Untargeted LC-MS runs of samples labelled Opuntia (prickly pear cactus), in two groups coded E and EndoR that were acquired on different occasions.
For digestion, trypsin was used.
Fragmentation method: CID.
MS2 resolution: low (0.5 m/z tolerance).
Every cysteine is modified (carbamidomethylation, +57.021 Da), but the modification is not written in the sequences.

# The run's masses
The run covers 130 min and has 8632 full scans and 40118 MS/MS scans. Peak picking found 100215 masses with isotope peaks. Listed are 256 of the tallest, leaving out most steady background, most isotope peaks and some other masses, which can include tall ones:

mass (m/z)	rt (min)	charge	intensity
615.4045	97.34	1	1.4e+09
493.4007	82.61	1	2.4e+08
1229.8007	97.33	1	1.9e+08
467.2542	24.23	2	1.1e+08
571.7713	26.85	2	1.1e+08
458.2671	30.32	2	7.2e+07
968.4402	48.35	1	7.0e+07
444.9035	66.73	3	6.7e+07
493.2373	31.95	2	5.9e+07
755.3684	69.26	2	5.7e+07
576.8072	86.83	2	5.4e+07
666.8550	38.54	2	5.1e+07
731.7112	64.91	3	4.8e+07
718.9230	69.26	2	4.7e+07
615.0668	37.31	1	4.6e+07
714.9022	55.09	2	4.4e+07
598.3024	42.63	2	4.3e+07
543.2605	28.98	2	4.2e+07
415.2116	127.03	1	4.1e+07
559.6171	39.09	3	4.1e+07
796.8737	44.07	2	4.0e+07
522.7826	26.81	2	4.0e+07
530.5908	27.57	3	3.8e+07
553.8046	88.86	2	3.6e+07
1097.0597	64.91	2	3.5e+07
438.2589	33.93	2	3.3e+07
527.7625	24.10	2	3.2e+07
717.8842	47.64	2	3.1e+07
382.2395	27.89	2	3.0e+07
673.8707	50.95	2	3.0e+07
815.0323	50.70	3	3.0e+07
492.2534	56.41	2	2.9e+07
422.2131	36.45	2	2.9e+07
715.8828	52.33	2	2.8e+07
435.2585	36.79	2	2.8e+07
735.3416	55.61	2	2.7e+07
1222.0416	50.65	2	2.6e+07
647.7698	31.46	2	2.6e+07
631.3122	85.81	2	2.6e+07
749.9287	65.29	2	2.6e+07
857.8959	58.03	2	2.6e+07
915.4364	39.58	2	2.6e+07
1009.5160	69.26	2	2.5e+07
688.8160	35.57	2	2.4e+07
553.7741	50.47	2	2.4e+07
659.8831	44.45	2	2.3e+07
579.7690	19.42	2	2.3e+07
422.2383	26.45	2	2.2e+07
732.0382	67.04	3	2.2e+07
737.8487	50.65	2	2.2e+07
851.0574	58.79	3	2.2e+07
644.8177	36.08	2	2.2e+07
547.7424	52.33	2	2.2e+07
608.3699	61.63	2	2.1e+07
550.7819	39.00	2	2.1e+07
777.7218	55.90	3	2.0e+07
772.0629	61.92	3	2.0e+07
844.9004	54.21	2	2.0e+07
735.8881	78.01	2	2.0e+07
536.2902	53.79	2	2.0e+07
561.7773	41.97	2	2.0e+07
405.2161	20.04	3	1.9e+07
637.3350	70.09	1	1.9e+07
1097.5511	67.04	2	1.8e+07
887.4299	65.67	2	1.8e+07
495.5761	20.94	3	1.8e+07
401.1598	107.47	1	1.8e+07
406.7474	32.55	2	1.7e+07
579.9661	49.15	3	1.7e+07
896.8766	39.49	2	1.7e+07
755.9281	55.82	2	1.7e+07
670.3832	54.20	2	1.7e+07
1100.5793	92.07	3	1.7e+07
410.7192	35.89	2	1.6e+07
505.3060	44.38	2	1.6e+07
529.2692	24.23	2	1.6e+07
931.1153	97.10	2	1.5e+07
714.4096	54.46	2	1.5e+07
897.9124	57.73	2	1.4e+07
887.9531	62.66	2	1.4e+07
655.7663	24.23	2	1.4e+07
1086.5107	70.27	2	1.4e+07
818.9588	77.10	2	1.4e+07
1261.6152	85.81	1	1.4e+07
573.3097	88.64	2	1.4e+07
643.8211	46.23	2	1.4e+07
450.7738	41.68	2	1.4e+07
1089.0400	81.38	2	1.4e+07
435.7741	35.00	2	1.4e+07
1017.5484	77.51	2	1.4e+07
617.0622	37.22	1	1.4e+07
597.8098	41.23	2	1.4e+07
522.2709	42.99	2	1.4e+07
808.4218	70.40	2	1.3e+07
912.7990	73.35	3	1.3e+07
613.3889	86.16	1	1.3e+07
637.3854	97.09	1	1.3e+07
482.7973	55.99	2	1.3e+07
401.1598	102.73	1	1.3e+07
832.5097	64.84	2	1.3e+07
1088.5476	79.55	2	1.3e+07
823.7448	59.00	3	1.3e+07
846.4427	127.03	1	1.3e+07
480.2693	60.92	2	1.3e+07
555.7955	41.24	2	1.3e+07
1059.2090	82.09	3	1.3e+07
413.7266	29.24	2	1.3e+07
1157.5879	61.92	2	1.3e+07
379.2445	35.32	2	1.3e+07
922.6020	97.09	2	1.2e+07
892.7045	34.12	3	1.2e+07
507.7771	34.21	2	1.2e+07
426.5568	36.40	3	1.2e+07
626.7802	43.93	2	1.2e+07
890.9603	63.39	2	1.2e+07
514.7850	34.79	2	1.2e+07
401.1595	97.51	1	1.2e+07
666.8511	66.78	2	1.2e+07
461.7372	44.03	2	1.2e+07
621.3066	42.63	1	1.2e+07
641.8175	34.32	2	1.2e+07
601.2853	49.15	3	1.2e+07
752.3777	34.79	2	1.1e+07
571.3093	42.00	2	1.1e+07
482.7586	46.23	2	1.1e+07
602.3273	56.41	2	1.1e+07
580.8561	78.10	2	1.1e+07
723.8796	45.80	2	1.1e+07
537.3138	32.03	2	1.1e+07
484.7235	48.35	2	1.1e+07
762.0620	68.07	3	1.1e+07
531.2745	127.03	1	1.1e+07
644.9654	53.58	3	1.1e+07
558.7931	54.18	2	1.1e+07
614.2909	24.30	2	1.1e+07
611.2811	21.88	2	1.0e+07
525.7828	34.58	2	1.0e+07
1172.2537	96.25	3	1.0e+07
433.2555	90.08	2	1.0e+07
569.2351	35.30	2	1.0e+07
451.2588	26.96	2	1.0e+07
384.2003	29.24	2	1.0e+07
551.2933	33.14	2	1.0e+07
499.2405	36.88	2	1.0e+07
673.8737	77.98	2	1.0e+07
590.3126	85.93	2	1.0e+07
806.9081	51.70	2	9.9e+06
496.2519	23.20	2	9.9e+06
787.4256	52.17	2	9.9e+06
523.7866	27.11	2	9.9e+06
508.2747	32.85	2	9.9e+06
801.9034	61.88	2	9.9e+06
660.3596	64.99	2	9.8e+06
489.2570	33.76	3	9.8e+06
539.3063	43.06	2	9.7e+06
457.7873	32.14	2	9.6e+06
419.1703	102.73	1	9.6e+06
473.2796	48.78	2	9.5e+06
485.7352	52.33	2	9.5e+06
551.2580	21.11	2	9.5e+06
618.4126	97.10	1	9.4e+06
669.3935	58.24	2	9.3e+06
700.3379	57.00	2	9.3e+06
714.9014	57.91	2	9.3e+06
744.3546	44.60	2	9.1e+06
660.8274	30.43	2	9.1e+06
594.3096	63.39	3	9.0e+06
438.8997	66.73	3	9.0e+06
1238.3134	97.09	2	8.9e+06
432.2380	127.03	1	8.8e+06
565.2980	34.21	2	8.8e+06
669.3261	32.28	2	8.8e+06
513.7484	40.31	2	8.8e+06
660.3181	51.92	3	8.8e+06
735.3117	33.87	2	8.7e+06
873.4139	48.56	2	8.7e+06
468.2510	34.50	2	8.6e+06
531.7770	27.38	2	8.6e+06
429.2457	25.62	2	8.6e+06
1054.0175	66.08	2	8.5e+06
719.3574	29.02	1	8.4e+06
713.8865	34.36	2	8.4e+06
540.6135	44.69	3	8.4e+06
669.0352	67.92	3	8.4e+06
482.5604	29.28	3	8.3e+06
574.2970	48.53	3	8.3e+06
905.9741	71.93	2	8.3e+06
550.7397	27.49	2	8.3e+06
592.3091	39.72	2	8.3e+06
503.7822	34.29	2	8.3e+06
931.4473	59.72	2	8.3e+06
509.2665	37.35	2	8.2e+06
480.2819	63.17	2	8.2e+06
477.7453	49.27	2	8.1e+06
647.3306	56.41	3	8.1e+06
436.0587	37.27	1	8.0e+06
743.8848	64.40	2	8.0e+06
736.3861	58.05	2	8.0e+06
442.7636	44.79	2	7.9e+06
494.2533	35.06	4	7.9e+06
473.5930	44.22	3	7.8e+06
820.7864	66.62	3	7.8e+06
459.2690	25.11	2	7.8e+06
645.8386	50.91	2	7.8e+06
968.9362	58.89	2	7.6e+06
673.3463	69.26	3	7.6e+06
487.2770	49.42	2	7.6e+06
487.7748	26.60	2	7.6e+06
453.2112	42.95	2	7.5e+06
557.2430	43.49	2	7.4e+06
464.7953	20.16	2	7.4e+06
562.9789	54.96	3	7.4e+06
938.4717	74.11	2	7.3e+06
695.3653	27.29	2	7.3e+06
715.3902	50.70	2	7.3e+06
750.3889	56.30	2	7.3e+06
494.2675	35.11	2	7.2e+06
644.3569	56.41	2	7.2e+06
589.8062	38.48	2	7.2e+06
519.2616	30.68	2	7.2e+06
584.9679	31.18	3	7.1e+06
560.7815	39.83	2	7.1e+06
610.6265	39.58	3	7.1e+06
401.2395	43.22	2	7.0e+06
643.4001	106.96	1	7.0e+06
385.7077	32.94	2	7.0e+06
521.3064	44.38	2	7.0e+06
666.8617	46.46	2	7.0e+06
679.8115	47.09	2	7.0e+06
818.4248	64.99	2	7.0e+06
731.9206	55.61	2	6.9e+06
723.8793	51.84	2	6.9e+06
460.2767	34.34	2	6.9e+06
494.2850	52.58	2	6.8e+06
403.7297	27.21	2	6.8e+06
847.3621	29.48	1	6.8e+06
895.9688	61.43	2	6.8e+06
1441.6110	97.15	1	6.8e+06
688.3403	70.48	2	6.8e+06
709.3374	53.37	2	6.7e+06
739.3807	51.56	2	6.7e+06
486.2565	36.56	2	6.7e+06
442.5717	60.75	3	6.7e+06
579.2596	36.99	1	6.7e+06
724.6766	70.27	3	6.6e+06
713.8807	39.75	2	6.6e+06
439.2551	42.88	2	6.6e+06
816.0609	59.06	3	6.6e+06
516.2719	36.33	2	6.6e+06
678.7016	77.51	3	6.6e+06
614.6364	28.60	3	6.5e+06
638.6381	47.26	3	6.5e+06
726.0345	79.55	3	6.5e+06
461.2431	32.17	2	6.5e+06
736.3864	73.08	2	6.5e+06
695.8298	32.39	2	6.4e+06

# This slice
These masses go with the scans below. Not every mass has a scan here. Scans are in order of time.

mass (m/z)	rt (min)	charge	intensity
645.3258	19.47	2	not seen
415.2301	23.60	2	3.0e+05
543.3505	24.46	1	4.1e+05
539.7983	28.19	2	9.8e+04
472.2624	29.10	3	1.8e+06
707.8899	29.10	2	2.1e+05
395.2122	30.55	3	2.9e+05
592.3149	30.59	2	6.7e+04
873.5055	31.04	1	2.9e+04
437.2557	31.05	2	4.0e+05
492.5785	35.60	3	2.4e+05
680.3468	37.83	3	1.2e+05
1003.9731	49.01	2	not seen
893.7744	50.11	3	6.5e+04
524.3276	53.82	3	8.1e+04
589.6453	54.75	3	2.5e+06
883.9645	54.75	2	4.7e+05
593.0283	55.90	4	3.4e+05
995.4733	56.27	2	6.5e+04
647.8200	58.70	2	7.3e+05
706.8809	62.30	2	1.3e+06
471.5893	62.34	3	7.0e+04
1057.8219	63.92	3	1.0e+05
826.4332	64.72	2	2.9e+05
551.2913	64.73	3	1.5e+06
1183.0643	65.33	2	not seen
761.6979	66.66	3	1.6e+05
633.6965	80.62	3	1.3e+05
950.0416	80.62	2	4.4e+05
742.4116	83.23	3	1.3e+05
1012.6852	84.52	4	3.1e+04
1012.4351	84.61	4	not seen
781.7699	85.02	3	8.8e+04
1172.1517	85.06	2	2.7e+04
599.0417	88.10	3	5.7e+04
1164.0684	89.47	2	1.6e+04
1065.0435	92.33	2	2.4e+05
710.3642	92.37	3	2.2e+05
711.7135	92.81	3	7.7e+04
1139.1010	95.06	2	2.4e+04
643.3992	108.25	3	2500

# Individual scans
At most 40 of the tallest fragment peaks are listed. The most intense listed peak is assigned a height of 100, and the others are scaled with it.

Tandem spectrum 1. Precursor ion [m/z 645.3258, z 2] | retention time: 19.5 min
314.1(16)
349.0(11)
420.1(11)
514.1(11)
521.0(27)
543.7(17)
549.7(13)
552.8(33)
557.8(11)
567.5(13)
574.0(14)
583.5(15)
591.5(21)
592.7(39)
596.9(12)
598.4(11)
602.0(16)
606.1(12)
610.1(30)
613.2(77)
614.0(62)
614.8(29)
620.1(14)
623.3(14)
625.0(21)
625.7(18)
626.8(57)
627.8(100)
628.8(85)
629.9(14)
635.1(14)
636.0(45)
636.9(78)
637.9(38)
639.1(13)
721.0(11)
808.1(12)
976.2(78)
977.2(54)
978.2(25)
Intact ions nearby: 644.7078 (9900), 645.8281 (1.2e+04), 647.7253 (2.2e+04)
Identified fragments: y3 +SSR at 349.0 | y4 +A at 420.1 | y5 +T at 521.0 | y6 +V at 620.1 | y7 +T at 721.0 | y8 +S at 808.1 | y10 +PA at 976.2 | y11²⁺ +Q at 552.8 | y12²⁺ +N at 610.1 | b3 +ANQ at 314.1 | precursor-H2O²⁺ at 636.0 | y10 iso1 at 977.2
Top hit: ANQPASTVTASSR
Reliability: confident

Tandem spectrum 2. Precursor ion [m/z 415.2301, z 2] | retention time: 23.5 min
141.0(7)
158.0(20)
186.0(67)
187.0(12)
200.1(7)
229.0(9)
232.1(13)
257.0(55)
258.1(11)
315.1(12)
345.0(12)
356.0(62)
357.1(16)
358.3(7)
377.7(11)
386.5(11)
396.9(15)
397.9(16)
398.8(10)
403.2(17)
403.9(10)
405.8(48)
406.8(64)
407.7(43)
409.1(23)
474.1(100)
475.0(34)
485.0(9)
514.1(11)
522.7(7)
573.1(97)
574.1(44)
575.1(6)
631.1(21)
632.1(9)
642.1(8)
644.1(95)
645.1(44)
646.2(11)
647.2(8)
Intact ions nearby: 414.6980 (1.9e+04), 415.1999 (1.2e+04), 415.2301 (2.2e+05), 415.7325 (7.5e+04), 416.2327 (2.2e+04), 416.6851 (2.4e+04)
Identified fragments: y2 +GR at 232.1 | y3 +L at 345.0 | y4 +E at 474.1 | y5 +V at 573.1 | y6 +A at 644.1 | b2 +NA at 186.0 | b3 +A at 257.0 | b4 +V at 356.0 | b5 +E at 485.0 | a3 at 229.0 | a2 or y1-NH3 at 158.0 | precursor-H2O²⁺ at 405.8 | b4 iso1 at 357.1 | y4 iso1 at 475.0 | y5 iso1 at 574.1 | y6 iso1 at 645.1
Top hit: NAAVELGR
Reliability: confident

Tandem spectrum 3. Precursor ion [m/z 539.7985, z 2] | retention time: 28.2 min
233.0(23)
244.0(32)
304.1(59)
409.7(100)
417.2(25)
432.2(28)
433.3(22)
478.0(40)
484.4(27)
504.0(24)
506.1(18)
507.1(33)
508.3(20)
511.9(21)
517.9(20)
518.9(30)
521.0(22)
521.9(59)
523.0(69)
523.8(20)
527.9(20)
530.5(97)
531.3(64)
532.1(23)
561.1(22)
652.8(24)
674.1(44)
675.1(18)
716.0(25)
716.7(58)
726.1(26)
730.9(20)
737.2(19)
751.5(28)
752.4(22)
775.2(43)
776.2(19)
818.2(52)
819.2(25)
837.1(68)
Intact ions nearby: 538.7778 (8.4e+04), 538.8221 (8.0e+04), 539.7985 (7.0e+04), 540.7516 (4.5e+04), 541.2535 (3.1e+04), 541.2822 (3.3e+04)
Identified fragments: y2 +ER at 304.1 | y4 +KE at 561.1 | y5 +L at 674.1 | y7 +SG at 818.2 | y7²⁺ at 409.7 | b5 at 517.9 | b7 +KE at 775.2 | a2 at 233.0 | precursor-H2O²⁺ at 530.5 | y5 iso1 at 675.1 | b7 iso1 at 776.2 | y7 iso1 at 819.2
Top hit: FLSGLKEER
Reliability: leaning

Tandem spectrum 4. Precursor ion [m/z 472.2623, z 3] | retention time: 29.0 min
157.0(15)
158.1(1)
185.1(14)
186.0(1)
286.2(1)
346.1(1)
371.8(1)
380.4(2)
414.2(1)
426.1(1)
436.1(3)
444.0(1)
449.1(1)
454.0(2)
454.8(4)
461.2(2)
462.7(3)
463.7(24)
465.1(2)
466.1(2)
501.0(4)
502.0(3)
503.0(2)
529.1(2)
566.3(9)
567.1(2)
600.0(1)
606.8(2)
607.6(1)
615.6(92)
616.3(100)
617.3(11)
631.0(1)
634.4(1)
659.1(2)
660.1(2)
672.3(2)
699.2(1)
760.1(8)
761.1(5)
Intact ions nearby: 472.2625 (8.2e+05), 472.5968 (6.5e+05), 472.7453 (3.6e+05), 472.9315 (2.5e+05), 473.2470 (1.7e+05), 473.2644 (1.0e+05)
Identified fragments: y11²⁺ at 616.3 | b2 +AI at 185.1 | y11-H2O²⁺ at 606.8 | a2 at 157.0 | y10²⁺ or b6 at 566.3
Top hit: AIVKPGCSQDVLK
Reliability: fairly confident

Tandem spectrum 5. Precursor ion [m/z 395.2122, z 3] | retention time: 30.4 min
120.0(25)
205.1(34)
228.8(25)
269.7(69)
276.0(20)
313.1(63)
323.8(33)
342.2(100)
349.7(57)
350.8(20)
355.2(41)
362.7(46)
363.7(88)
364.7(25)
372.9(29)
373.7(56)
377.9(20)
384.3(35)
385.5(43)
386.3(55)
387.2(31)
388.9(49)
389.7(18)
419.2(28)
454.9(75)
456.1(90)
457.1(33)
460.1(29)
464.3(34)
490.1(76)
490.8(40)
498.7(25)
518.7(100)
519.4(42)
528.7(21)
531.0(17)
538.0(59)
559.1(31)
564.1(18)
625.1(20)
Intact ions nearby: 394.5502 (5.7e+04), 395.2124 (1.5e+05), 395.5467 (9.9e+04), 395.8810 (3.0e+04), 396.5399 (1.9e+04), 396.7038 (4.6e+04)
Identified fragments: y4 at 538.0 | y5 +S at 625.1 | y5²⁺ at 313.1 | y6²⁺ +V at 362.7 | y7²⁺ +I at 419.2 | y8²⁺ +A at 454.9 | y9²⁺ +A at 490.1 | y10²⁺ +G at 518.7 | b2 +FG at 205.1 | b3 +A at 276.0 | b5 +AI at 460.1 | b6 +V at 559.1 | b7²⁺ +S at 323.8 | Imm-F at 120.0
Top hit: FGAAIVSPEHR
Reliability: confident

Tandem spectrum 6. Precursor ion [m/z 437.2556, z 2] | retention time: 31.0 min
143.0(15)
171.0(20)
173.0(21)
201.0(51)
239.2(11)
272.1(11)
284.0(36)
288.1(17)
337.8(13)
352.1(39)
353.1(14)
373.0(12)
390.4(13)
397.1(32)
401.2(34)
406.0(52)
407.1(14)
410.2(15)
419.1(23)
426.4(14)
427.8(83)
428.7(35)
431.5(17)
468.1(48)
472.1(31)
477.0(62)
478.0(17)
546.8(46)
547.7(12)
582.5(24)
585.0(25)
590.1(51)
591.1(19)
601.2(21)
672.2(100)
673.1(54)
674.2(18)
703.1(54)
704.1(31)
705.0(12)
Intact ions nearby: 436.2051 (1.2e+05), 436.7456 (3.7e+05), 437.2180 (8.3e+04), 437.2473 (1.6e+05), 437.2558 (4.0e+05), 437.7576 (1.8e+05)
Identified fragments: y4 at 406.0 | y5 +A at 477.0 | y5²⁺ at 239.2 | y6 +I at 590.1 | y7 +L at 703.1 | y7²⁺ at 352.1 | b2 +GI at 171.0 | b3 +L at 284.0 | b4 +I at 397.1 | b5 +A at 468.1 | a2 at 143.0 | precursor-H2O²⁺ at 427.8 | y4 iso1 at 407.1 | y5 iso1 at 478.0 | y6 iso1 at 591.1 | y7 iso1 at 704.1
Top hit: GILIAGDSK
Reliability: fairly confident

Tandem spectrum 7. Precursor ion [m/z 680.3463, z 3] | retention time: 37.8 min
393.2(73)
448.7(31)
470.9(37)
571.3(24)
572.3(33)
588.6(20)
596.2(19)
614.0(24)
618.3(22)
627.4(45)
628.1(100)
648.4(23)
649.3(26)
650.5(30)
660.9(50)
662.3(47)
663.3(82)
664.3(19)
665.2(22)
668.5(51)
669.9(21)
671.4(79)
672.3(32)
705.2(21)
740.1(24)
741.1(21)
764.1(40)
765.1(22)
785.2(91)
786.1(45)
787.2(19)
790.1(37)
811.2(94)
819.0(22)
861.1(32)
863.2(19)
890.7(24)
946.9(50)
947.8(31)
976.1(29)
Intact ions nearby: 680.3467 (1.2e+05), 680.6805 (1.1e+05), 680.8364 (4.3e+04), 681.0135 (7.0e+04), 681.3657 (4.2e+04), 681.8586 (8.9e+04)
Identified fragments: y7 at 785.2 | y7²⁺ at 393.2 | y10²⁺ +DDQ at 572.3 | y12²⁺ +GV at 650.5 | b7 at 740.1 | b9²⁺ +GV at 448.7 | b12²⁺ +DDQ at 628.1 | b17²⁺ at 890.7 | b18²⁺ +L at 946.9 | y7 iso1 at 786.1
Top hit: THAVM(+15.99)AIGVDDQPSNQVLK
Reliability: fairly confident

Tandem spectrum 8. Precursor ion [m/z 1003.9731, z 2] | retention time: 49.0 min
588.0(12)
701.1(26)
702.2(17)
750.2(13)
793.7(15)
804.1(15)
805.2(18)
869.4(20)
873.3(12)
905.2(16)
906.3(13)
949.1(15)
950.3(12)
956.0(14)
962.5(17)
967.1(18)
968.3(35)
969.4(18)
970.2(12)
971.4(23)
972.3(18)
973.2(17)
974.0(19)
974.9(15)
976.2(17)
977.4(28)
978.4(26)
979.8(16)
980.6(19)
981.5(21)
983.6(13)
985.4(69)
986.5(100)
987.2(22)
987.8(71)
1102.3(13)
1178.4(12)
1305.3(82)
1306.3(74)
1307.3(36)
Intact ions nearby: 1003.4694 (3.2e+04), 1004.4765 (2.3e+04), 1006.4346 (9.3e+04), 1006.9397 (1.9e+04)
Identified fragments: y7 at 804.1 | y8 +T at 905.2 | y12 at 1305.3 | y17²⁺ at 968.3 | b6 at 701.1 | y9-NH3 at 987.2 | b5 or y5 at 588.0 | y12 iso1 at 1306.3
Top hit: AQDCLLPM(+15.99)GVTSENVAER as its M+1 isotope
Reliability: doubtful

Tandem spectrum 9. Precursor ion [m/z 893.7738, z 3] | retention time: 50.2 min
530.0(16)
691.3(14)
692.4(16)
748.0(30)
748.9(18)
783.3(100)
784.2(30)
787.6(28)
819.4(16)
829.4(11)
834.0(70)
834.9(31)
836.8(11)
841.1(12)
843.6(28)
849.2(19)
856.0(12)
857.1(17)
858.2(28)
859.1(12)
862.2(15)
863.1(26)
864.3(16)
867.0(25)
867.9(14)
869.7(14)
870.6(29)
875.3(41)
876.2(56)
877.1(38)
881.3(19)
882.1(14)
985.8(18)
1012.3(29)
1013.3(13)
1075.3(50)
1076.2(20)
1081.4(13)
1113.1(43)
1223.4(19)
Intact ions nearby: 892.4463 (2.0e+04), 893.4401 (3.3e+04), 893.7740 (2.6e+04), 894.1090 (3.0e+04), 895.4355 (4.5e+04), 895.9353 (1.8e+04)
Identified fragments: y6 at 530.0 | y10 at 1012.3 | y11 +T at 1113.1 | y19²⁺ at 985.8 | b13²⁺ at 748.0 | b14²⁺ +A at 783.3 | b15²⁺ +T at 834.0 | b19²⁺ at 1075.3 | b23²⁺ at 1223.4 | b12²⁺ or b6-H2O at 691.3 | y10 iso1 at 1013.3
Top hit: HEEELAPPEHIVLATPQQEPAGATN as its M+1 isotope
Reliability: fairly confident

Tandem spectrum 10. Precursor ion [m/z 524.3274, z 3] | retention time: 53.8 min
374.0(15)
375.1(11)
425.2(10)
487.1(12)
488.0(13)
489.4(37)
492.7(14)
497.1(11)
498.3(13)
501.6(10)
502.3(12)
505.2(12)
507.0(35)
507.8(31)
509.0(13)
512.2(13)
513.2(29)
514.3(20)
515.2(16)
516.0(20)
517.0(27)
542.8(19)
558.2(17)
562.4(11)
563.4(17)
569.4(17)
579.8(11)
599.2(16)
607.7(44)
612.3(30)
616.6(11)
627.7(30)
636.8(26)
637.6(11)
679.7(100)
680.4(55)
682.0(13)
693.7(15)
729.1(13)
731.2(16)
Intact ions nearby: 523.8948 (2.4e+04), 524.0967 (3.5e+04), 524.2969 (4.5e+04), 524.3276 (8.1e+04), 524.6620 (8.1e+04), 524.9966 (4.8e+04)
Identified fragments: y3 +AQR at 374.0 | y5 +AL at 558.2 | y9²⁺ at 516.0 | y10²⁺ +K at 579.8 | y12²⁺ +IS at 679.7 | b10²⁺ at 542.8
Top hit: IVISKPLYVALAQR
Reliability: confident

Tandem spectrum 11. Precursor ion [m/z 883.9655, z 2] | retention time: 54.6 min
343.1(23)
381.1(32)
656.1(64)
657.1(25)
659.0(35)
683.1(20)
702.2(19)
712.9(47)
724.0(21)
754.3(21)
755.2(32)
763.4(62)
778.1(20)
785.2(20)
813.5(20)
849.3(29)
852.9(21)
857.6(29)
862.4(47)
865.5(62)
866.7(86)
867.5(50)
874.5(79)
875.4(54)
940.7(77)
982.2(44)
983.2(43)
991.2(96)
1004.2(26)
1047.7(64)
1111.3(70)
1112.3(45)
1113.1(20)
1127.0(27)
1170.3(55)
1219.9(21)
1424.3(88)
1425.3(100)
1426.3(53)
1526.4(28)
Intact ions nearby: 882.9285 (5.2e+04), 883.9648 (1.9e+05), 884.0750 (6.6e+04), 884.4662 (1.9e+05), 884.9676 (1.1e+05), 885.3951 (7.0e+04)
Identified fragments: y3 +SFK at 381.1 | y5 +YD at 659.0 | y8 +PLL at 982.2 | y9 +E at 1111.3 | y12 +PTD at 1424.3 | y12²⁺ at 712.9 | y13²⁺ +T at 763.4 | b3 +KLT at 343.1 | b6 +PTD at 656.1 | b7 +E at 785.2 | precursor-H2O²⁺ at 874.5 | b6 iso1 at 657.1 | y9 iso1 at 1112.3
Top hit: KLTPTDEPLLYDSFK
Reliability: fairly confident

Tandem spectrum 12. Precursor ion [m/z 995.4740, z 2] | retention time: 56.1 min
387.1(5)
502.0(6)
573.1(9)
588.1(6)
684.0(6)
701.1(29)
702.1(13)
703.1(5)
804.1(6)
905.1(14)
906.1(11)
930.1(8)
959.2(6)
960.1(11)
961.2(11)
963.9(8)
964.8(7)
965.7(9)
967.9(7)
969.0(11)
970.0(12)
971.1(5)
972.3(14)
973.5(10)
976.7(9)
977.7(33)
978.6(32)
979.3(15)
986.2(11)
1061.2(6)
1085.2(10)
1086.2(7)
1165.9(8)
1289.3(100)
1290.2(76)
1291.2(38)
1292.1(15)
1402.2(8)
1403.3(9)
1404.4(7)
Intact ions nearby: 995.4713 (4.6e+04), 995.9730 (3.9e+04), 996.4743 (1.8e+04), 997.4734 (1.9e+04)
Identified fragments: y5 at 588.1 | y7 +SE at 804.1 | y8 +T at 905.1 | y10 +GV at 1061.2 | y12 +PM at 1289.3 | y17²⁺ at 960.1 | b6 at 701.1 | b10 at 1085.2 | b13 +TSE at 1402.2 | b6-NH3 at 684.0 | b6 iso1 at 702.1 | y8 iso1 at 906.1 | b10 iso1 at 1086.2 | y12 iso1 at 1290.2 | b13 iso1 at 1403.3
Top hit: AQDCLLPMGVTSENVAER
Reliability: fairly confident

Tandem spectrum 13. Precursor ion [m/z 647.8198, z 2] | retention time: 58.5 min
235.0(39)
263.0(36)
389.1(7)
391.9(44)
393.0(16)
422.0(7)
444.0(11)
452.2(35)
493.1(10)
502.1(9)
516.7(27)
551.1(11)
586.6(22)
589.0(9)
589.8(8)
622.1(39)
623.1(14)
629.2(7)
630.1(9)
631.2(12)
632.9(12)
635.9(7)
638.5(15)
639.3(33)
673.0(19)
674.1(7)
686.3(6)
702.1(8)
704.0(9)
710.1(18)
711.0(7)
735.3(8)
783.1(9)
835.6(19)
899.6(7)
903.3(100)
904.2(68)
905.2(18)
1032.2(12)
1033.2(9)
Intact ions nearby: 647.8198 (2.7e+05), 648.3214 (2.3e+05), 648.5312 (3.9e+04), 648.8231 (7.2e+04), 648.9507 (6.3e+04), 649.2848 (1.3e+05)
Identified fragments: y3 +FQK at 422.0 | y4 +A at 493.1 | y5 +E at 622.1 | y6 +I at 735.3 | y8 +PA at 903.3 | y8²⁺ at 452.2 | y9 +E at 1032.2 | y9²⁺ at 516.7 | b2 +DF at 263.0 | b3 +E at 391.9 | b6 +PAI at 673.0 | a2 at 235.0 | precursor-H2O²⁺ at 638.5 | b3 iso1 at 393.0 | y5 iso1 at 623.1 | b6 iso1 at 674.1 | y8 iso1 at 904.2 | y9 iso1 at 1033.2
Top hit: DFEPAIEAFQK
Reliability: confident

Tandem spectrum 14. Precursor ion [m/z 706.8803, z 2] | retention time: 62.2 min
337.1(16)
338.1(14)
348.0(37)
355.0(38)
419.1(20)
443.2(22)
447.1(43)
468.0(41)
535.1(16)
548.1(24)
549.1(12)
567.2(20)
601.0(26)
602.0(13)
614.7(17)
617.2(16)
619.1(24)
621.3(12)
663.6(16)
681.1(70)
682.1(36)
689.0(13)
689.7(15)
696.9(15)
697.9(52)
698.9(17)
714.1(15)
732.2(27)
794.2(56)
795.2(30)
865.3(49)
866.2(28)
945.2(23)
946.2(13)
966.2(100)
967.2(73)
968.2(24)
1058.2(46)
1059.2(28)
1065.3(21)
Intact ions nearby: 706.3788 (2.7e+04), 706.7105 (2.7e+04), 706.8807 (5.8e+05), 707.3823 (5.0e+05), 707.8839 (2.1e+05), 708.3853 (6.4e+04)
Identified fragments: y3 +QAH at 355.0 | y4 +L at 468.0 | y5 +V at 567.2 | y6 +N at 681.1 | y7 +L at 794.2 | y8 +A at 865.3 | y9 +T at 966.2 | y10 +V at 1065.3 | y11²⁺ +Y at 614.7 | b3 +SPY at 348.0 | b4 +V at 447.1 | b5 +T at 548.1 | b6 +A at 619.1 | b7 +L at 732.2 | b9 +NV at 945.2 | b6-H2O at 601.0 | b7-H2O at 714.1 | a4 at 419.1 | precursor-H2O²⁺ at 697.9 | b6-H2O iso1 at 602.0 | y6 iso1 at 682.1 | y7 iso1 at 795.2 | y8 iso1 at 866.2 | b9 iso1 at 946.2 | y9 iso1 at 967.2
Top hit: SPYVTALNVLQAH
Reliability: confident

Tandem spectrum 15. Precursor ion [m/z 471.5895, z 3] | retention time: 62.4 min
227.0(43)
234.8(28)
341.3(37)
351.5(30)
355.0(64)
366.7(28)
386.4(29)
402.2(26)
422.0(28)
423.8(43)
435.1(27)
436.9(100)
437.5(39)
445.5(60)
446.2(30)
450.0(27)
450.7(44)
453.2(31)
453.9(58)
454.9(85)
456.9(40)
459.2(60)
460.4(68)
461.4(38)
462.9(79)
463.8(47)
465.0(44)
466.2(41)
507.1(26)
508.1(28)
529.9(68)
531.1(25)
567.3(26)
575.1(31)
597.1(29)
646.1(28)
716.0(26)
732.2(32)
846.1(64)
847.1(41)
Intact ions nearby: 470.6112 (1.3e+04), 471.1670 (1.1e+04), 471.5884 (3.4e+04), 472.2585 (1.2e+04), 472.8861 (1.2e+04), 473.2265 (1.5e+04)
Same neutral mass as scan 14, at another charge and at about the same time. Shared peaks include that scan's b7, y3 and y5.
Identified fragments: y2 +AH at 227.0 | y3 +Q at 355.0 | y4²⁺ +L at 234.8 | y5 +V at 567.3 | y6²⁺ +N at 341.3 | b7 at 732.2 | b7²⁺ at 366.7 | b8²⁺ +N at 423.8 | b10²⁺ +VL at 529.9 | y4-H2O at 450.0
Top hit: SPYVTALNVLQAH
Reliability: leaning

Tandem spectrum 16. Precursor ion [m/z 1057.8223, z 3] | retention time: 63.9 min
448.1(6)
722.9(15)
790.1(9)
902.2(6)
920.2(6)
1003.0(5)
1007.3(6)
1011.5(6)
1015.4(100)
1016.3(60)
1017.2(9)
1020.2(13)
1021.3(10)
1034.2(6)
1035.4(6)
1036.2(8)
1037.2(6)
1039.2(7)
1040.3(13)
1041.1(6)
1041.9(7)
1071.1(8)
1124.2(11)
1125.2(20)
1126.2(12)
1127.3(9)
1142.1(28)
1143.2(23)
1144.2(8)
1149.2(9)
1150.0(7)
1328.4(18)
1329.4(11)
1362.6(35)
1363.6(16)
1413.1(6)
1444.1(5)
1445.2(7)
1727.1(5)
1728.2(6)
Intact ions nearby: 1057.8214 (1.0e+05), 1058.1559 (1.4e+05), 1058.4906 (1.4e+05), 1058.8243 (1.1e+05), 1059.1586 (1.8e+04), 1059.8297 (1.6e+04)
Identified fragments: y4 at 448.1 | y7 +ENV at 790.1 | y9 +TE at 1020.2 | y10 +E at 1149.2 | y13²⁺ +PVV at 722.9 | y18²⁺ at 1015.4 | y24²⁺ at 1328.4 | b10 at 1071.1 | b11 +A at 1142.1 | b25²⁺ at 1362.6 | b26²⁺ +T at 1413.1 | y19-H2O²⁺ at 1041.9 | b11-H2O at 1124.2 | b11-NH3 at 1125.2 | y9 iso1 at 1021.3 | b11-NH3 iso1 at 1126.2 | b11 iso1 at 1143.2 | y10 iso1 at 1150.0
Top hit: GNWGTPTDEIAPETEEPVVETEENVTAEK
Reliability: fairly confident

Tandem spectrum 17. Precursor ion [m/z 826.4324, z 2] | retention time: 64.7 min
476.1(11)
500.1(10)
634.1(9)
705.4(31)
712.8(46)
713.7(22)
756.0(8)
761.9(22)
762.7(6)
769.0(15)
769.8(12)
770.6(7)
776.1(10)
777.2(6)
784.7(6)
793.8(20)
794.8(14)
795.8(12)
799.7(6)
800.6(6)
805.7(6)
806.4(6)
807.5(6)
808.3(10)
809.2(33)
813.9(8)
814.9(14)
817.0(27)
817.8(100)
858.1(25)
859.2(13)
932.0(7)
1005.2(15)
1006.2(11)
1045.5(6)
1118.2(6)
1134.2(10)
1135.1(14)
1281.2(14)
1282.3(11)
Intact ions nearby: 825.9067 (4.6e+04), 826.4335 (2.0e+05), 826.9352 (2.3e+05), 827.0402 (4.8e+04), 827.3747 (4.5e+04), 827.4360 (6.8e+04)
Identified fragments: y4 at 476.1 | y8 at 858.1 | y9 +F at 1005.2 | y10 +E at 1134.2 | y11 +F at 1281.2 | y12²⁺ +K at 705.4 | y13²⁺ +I at 761.9 | b4-H2O at 500.1 | b6-H2O at 776.1 | precursor-H2O²⁺ at 817.0 | y8 iso1 at 859.2 | y9 iso1 at 1006.2 | y11 iso1 at 1282.3
Top hit: EIKFEFPAVDTLDK
Reliability: confident

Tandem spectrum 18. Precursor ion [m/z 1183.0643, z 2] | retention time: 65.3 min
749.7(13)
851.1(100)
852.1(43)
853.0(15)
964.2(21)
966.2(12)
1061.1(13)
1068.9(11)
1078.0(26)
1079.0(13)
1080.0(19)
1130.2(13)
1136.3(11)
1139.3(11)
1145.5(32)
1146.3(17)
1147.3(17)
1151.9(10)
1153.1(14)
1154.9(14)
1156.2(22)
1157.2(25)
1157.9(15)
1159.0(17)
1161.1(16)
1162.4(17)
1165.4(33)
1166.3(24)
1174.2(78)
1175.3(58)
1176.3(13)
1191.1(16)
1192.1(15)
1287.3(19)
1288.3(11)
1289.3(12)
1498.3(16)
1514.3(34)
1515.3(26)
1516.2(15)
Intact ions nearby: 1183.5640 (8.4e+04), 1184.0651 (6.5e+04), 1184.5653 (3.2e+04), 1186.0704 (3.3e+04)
Identified fragments: y8 at 851.1 | y9 +I at 964.2 | y11 +PL at 1174.2 | y12 +I at 1287.3 | y19²⁺ at 1068.9 | b9 at 1078.0 | b10 +I at 1191.1 | b13 +PLI at 1514.3 | y11-H2O at 1156.2 | y11-NH3 at 1157.2 | b9-NH3 at 1061.1 | y8 iso1 at 852.1 | b9 iso1 at 1079.0 | y11 iso1 at 1175.3 | b10 iso1 at 1192.1 | b13 iso1 at 1515.3
Top hit: LDFQSDDQEIPLIGQSTSSER
Reliability: fairly confident

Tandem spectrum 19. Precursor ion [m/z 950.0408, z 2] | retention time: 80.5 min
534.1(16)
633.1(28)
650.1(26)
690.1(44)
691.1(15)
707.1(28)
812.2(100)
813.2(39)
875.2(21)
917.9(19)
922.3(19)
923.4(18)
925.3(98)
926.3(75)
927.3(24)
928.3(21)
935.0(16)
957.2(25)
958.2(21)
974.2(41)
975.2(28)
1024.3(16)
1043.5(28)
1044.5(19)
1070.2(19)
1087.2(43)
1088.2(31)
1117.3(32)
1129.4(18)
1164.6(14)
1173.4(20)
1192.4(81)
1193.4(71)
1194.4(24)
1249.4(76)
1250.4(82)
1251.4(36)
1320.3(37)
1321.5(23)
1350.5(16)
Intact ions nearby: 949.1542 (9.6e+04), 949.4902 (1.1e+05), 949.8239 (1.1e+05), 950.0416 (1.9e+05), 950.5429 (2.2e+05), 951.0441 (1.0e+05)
Identified fragments: y7 at 812.2 | y8 +L at 925.3 | y9 +V at 1024.3 | y11 +PA at 1192.4 | y12 +G at 1249.4 | y13 +A at 1320.3 | b6 at 650.1 | b7 +G at 707.1 | b9 +PA at 875.2 | b10 +V at 974.2 | b11 +L at 1087.2 | b6-NH3 at 633.1 | b7-NH3 at 690.1 | b10-NH3 at 957.2 | b11-NH3 at 1070.2 | b7-NH3 iso1 at 691.1 | y7 iso1 at 813.2 | b10 iso1 at 975.2 | b11 iso1 at 1088.2 | y11 iso1 at 1193.4 | y13 iso1 at 1321.5
Top hit: VFNFAAGPAVLPENVLLK
Reliability: fairly confident

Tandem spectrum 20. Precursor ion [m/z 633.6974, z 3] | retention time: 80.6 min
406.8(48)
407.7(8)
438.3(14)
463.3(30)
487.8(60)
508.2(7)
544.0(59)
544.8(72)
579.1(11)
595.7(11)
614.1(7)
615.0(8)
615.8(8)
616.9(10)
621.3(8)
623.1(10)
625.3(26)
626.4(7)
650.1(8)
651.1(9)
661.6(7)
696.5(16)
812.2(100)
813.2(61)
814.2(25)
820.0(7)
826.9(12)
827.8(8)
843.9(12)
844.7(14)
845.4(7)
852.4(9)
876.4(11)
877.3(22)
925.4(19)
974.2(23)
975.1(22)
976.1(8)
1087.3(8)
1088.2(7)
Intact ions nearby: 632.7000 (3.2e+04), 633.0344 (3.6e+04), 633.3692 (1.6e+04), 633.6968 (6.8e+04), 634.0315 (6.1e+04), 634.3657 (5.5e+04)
Same neutral mass as scan 19, in a different charge state and at about the same time. The peaks in common include that scan's b6, b10, b11, y7 and y8.
Identified fragments: y7 at 812.2 | y7²⁺ at 406.8 | y8 +L at 925.4 | y8²⁺ at 463.3 | y12²⁺ at 625.3 | y14²⁺ +AA at 696.5 | y16²⁺ +NF at 826.9 | b4 at 508.2 | b5 +A at 579.1 | b6 +A at 650.1 | b9²⁺ +GPA at 438.3 | b10 +V at 974.2 | b10²⁺ at 487.8 | b11 +L at 1087.3 | b11²⁺ at 544.0 | b17²⁺ at 877.3 | y7 iso1 at 813.2 | b11 iso1 at 1088.2
Top hit: VFNFAAGPAVLPENVLLK
Reliability: fairly confident

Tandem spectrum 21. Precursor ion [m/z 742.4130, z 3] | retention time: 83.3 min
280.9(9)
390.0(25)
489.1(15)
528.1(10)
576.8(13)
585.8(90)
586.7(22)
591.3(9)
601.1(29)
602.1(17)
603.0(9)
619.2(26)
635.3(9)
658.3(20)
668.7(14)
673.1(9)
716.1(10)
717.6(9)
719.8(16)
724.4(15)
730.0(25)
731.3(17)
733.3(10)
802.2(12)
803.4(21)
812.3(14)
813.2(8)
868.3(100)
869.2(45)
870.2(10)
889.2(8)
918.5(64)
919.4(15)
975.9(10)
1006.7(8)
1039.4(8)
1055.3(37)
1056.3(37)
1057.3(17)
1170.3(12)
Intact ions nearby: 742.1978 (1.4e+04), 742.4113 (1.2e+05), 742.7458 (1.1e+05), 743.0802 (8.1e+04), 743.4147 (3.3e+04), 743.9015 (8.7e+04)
Identified fragments: y3 +DQK at 390.0 | y4 +V at 489.1 | y5 +I at 602.1 | y6 +A at 673.1 | y8 +ES at 889.2 | y11 +PAL at 1170.3 | y11²⁺ at 585.8 | y12²⁺ +V at 635.3 | b10 at 1055.3 | b13²⁺ +PAL at 668.7 | b14²⁺ +E at 733.3 | b16²⁺ +SA at 812.3 | b18²⁺ +IV at 918.5 | b19²⁺ +D at 975.9 | b14-H2O²⁺ at 724.4 | b16-H2O²⁺ at 803.4 | b10²⁺ or y10-H2O²⁺ at 528.1 | b11²⁺ or y11-H2O²⁺ at 576.8 | y5 iso1 at 603.0
Top hit: TLYSALHGLVPALESAIVDQK
Reliability: confident

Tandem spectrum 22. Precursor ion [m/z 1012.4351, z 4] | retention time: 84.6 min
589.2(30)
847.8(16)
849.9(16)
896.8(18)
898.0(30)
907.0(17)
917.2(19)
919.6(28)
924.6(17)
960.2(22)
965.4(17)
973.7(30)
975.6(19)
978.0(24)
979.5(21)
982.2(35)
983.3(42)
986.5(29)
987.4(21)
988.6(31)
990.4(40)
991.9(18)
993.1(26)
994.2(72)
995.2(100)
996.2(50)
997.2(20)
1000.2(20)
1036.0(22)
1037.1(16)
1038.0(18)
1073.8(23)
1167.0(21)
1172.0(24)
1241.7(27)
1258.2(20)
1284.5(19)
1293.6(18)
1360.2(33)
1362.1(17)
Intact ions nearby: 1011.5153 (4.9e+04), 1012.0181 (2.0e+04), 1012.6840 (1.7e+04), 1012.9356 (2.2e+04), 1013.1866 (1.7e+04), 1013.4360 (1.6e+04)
Identified fragments: y5 at 589.2 | y8 +DDY at 982.2 | y17²⁺ at 988.6 | y18²⁺ +V at 1038.0 | y22²⁺ at 1293.6 | y8-NH3 at 965.4 | b17-H2O²⁺ at 978.0
Top hit: SFNEGCDGGLM(+15.99)DYAYEFVVQNHGIDTEDDYPFLGR
Reliability: fairly confident

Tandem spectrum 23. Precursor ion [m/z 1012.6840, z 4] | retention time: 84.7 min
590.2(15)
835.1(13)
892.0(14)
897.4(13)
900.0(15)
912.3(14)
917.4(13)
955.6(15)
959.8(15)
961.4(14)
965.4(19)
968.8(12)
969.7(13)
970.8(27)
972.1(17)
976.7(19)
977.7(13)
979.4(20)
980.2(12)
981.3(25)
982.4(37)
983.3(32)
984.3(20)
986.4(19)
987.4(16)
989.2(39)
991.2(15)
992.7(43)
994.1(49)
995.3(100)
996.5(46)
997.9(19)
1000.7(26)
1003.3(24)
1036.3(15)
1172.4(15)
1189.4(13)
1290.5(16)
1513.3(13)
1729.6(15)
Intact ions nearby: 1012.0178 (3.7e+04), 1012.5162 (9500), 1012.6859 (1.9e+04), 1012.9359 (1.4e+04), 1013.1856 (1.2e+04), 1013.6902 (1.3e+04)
Identified fragments: y8 at 982.4 | b30²⁺ at 1729.6 | y8-NH3 at 965.4
Top hit: SFNEGCDGGLM(+15.99)DYAYEFVVQNHGIDTEDDYPFLGR as its M+1 isotope
Reliability: tentative
Not ruled out: SFNEGCDGGLM(+15.99)DYAYEFVVQN(+0.98)HGIDTEDDYPFLGR [doubtful]
Either deamidation, or the instrument picked a heavier isotope.

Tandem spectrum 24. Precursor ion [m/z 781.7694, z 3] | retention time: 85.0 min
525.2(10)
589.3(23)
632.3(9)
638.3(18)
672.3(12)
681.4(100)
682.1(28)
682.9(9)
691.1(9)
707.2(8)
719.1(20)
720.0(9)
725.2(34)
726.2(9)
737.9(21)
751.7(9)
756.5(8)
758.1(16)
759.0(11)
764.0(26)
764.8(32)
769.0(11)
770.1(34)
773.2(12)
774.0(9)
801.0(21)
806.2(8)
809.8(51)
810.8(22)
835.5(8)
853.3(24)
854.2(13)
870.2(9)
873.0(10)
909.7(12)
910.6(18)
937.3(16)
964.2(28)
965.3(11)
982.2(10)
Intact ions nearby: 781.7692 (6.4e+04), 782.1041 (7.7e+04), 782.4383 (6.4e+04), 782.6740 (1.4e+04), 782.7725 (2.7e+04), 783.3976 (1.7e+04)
Identified fragments: y6 at 719.1 | y12²⁺ at 681.4 | y13²⁺ +L at 737.9 | y15²⁺ +GS at 809.8 | y16²⁺ +S at 853.3 | b6 at 525.2 | b7 +L at 638.3 | b8 +S at 725.2 | b16²⁺ at 756.5 | y5 or b14²⁺ at 632.3 | y6 iso1 at 720.0 | b8 iso1 at 726.2
Top hit: AAVALVLSGSLPSPFTISQTDLR
Reliability: fairly confident

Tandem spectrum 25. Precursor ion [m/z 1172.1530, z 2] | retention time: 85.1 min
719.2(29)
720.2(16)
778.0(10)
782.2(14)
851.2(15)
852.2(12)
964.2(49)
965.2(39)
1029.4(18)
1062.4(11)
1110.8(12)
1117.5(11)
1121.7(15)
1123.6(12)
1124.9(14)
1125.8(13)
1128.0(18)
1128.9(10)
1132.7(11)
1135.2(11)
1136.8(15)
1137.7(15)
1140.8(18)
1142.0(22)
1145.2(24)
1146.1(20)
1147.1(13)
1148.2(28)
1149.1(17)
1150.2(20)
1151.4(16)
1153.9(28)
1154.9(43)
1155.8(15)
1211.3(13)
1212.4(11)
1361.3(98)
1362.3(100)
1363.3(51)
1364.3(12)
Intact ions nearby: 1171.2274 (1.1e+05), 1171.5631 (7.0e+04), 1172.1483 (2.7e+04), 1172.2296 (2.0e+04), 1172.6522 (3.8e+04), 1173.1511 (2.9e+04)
Identified fragments: y6 at 719.2 | y22²⁺ at 1136.8 | y6 iso1 at 720.2
Top hit: AAVALVLSGSLPSPFTISQTDLR
Reliability: doubtful

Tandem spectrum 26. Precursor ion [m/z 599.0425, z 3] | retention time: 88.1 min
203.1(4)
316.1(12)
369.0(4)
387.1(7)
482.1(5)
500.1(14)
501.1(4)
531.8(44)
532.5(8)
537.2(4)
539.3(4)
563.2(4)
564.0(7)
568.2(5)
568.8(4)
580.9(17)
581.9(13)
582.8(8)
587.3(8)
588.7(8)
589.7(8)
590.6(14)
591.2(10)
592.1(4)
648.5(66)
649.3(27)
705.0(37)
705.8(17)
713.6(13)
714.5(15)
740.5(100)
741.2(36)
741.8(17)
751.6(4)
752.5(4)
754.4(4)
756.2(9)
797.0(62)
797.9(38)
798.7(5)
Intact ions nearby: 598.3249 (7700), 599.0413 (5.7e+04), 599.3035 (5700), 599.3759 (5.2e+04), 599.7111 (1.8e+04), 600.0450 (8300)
Identified fragments: y12²⁺ at 705.0 | y13²⁺ +A at 740.5 | y14²⁺ +I at 797.0 | y14³⁺ at 531.8 | b2 +SD at 203.1 | b3 +I at 316.1 | b4 +A at 387.1 | b5 +L at 500.1 | y5 or y11²⁺ at 648.5 | b5 iso1 at 501.1
Top hit: SDIALPVIKPLLQFLK
Reliability: fairly confident

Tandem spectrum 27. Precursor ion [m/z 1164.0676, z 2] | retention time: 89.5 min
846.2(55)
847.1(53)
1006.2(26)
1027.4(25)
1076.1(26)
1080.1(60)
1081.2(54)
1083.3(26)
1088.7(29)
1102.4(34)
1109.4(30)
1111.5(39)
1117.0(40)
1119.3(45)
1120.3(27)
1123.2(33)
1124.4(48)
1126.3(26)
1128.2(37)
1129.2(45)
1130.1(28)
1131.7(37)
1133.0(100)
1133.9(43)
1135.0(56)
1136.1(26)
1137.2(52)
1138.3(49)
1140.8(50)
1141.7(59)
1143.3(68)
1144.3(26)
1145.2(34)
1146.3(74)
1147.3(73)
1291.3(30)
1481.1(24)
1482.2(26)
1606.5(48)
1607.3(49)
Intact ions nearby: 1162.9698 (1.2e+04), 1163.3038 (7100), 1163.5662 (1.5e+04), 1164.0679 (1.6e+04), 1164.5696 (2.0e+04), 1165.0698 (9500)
Identified fragments: -
Top hit: no confident match

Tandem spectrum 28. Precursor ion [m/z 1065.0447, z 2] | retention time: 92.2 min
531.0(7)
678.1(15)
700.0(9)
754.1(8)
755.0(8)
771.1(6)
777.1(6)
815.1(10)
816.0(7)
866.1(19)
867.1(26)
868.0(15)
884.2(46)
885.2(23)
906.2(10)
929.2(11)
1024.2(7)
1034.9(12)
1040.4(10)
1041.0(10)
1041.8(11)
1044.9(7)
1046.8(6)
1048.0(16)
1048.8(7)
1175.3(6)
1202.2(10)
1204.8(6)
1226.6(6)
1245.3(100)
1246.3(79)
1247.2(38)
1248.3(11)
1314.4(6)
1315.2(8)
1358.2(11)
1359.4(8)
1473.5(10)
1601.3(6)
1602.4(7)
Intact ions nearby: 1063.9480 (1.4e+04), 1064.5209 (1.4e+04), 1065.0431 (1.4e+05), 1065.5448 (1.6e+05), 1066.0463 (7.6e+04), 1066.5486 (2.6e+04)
Identified fragments: y4 at 531.0 | y5 +F at 678.1 | y6 +V at 777.1 | y7 +E at 906.2 | y10 +PIE at 1245.3 | b7 at 771.1 | b8 +I at 884.2 | b7-NH3 at 754.1 | b8-H2O at 866.1 | b8-NH3 at 867.1 | b8-NH3 iso1 at 868.0 | b8 iso1 at 885.2 | y10 iso1 at 1246.3
Top hit: EAVDLENIPIEEVFENLR
Reliability: leaning
Not ruled out: EAVDLENIPLEEVFENLR [doubtful]
I/L variants: identical fragment masses.

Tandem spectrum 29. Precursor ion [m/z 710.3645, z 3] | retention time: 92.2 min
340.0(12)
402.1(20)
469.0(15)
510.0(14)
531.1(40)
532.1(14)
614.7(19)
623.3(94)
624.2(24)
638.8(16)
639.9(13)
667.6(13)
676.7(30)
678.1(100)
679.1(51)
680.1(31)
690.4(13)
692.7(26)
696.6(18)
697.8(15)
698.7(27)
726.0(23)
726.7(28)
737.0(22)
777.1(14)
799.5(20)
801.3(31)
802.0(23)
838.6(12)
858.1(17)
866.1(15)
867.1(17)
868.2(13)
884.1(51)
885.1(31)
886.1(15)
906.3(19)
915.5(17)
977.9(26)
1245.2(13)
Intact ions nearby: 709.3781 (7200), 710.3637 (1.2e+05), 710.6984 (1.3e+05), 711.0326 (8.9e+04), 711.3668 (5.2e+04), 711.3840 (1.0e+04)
Identified fragments: y3 +NLR at 402.1 | y4 +E at 531.1 | y5 +F at 678.1 | y6 +V at 777.1 | y7 +E at 906.3 | y10²⁺ +PIE at 623.3 | y12²⁺ +NI at 737.0 | y13²⁺ +E at 801.3 | y14²⁺ +L at 858.1 | y15²⁺ +D at 915.5 | b8 at 884.1 | b12²⁺ at 676.7 | b13²⁺ +V at 726.7 | b17²⁺ at 977.9 | b5-H2O at 510.0 | y4 iso1 at 532.1 | y5 iso1 at 679.1 | b8 iso1 at 885.1
Top hit: EAVDLENIPIEEVFENLR
Reliability: leaning
Not ruled out: EAVDLENIPLEEVFENLR [doubtful]
I/L variants: identical fragment masses.

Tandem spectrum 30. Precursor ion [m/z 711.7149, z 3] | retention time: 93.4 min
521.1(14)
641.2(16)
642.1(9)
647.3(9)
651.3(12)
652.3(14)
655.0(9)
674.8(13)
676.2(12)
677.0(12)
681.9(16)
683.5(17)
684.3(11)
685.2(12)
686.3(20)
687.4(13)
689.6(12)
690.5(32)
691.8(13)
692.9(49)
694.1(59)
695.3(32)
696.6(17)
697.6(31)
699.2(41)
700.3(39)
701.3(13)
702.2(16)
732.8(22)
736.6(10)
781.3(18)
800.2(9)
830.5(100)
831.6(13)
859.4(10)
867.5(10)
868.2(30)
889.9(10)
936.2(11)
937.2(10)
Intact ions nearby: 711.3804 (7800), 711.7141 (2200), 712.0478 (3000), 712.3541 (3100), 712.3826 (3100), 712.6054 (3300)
Identified fragments: -
Top hit: unknown

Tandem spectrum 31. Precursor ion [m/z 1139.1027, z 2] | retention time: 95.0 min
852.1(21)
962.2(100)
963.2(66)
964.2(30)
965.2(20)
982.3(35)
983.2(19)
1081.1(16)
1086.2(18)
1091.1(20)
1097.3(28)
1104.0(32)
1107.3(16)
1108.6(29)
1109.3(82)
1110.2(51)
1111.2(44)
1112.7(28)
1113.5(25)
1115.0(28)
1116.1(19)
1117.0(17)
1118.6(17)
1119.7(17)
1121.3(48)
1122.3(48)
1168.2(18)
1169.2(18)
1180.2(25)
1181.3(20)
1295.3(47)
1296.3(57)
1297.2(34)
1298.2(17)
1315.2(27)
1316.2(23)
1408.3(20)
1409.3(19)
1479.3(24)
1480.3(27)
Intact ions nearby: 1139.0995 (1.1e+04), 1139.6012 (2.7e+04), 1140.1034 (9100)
Identified fragments: -
Top hit: none found

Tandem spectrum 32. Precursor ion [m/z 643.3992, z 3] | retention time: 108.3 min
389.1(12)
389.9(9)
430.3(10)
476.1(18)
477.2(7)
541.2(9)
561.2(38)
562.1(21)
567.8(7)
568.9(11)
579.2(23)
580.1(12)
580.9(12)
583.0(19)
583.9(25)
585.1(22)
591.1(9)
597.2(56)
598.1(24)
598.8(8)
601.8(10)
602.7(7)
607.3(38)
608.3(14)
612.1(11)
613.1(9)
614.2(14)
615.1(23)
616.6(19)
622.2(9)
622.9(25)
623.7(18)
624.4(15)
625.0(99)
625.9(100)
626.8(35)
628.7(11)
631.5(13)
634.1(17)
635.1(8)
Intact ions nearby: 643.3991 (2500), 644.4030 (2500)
Identified fragments: -
Top hit: unknown

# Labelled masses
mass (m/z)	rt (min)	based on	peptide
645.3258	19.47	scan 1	ANQPASTVTASSR
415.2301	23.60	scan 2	NAAVELGR
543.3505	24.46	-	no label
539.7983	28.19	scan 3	FLSGLKEER (uncertain)
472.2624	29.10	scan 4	AIVKPGCSQDVLK
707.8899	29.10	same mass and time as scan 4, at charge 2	AIVKPGCSQDVLK
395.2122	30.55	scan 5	FGAAIVSPEHR
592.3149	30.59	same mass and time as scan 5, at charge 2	FGAAIVSPEHR
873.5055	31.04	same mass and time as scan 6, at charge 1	GILIAGDSK
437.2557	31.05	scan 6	GILIAGDSK
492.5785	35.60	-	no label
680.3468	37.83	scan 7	THAVM(+15.99)AIGVDDQPSNQVLK
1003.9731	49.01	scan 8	AQDCLLPM(+15.99)GVTSENVAER as its M+1 isotope (only a guess)
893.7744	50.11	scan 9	HEEELAPPEHIVLATPQQEPAGATN as its M+1 isotope
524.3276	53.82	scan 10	IVISKPLYVALAQR
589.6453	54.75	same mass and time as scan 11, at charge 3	KLTPTDEPLLYDSFK
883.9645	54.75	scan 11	KLTPTDEPLLYDSFK
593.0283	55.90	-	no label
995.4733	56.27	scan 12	AQDCLLPMGVTSENVAER
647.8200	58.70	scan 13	DFEPAIEAFQK
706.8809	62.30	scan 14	SPYVTALNVLQAH
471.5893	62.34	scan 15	SPYVTALNVLQAH (uncertain)
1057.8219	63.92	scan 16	GNWGTPTDEIAPETEEPVVETEENVTAEK
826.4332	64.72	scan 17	EIKFEFPAVDTLDK
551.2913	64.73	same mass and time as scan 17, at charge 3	EIKFEFPAVDTLDK
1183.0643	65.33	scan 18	LDFQSDDQEIPLIGQSTSSER
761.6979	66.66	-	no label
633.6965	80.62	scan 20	VFNFAAGPAVLPENVLLK
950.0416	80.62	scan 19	VFNFAAGPAVLPENVLLK
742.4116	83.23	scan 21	TLYSALHGLVPALESAIVDQK
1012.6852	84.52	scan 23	SFNEGCDGGLM(+15.99)DYAYEFVVQNHGIDTEDDYPFLGR as its M+1 isotope (uncertain)
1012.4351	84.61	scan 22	SFNEGCDGGLM(+15.99)DYAYEFVVQNHGIDTEDDYPFLGR
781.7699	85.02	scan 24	AAVALVLSGSLPSPFTISQTDLR
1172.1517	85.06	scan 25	AAVALVLSGSLPSPFTISQTDLR (only a guess)
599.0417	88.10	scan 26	SDIALPVIKPLLQFLK
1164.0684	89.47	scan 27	no label
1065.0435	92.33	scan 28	EAVDLENIPIEEVFENLR (I or L uncertain)
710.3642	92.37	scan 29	EAVDLENIPIEEVFENLR (I or L uncertain)
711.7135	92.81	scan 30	no label
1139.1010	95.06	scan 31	no label
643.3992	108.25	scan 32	no label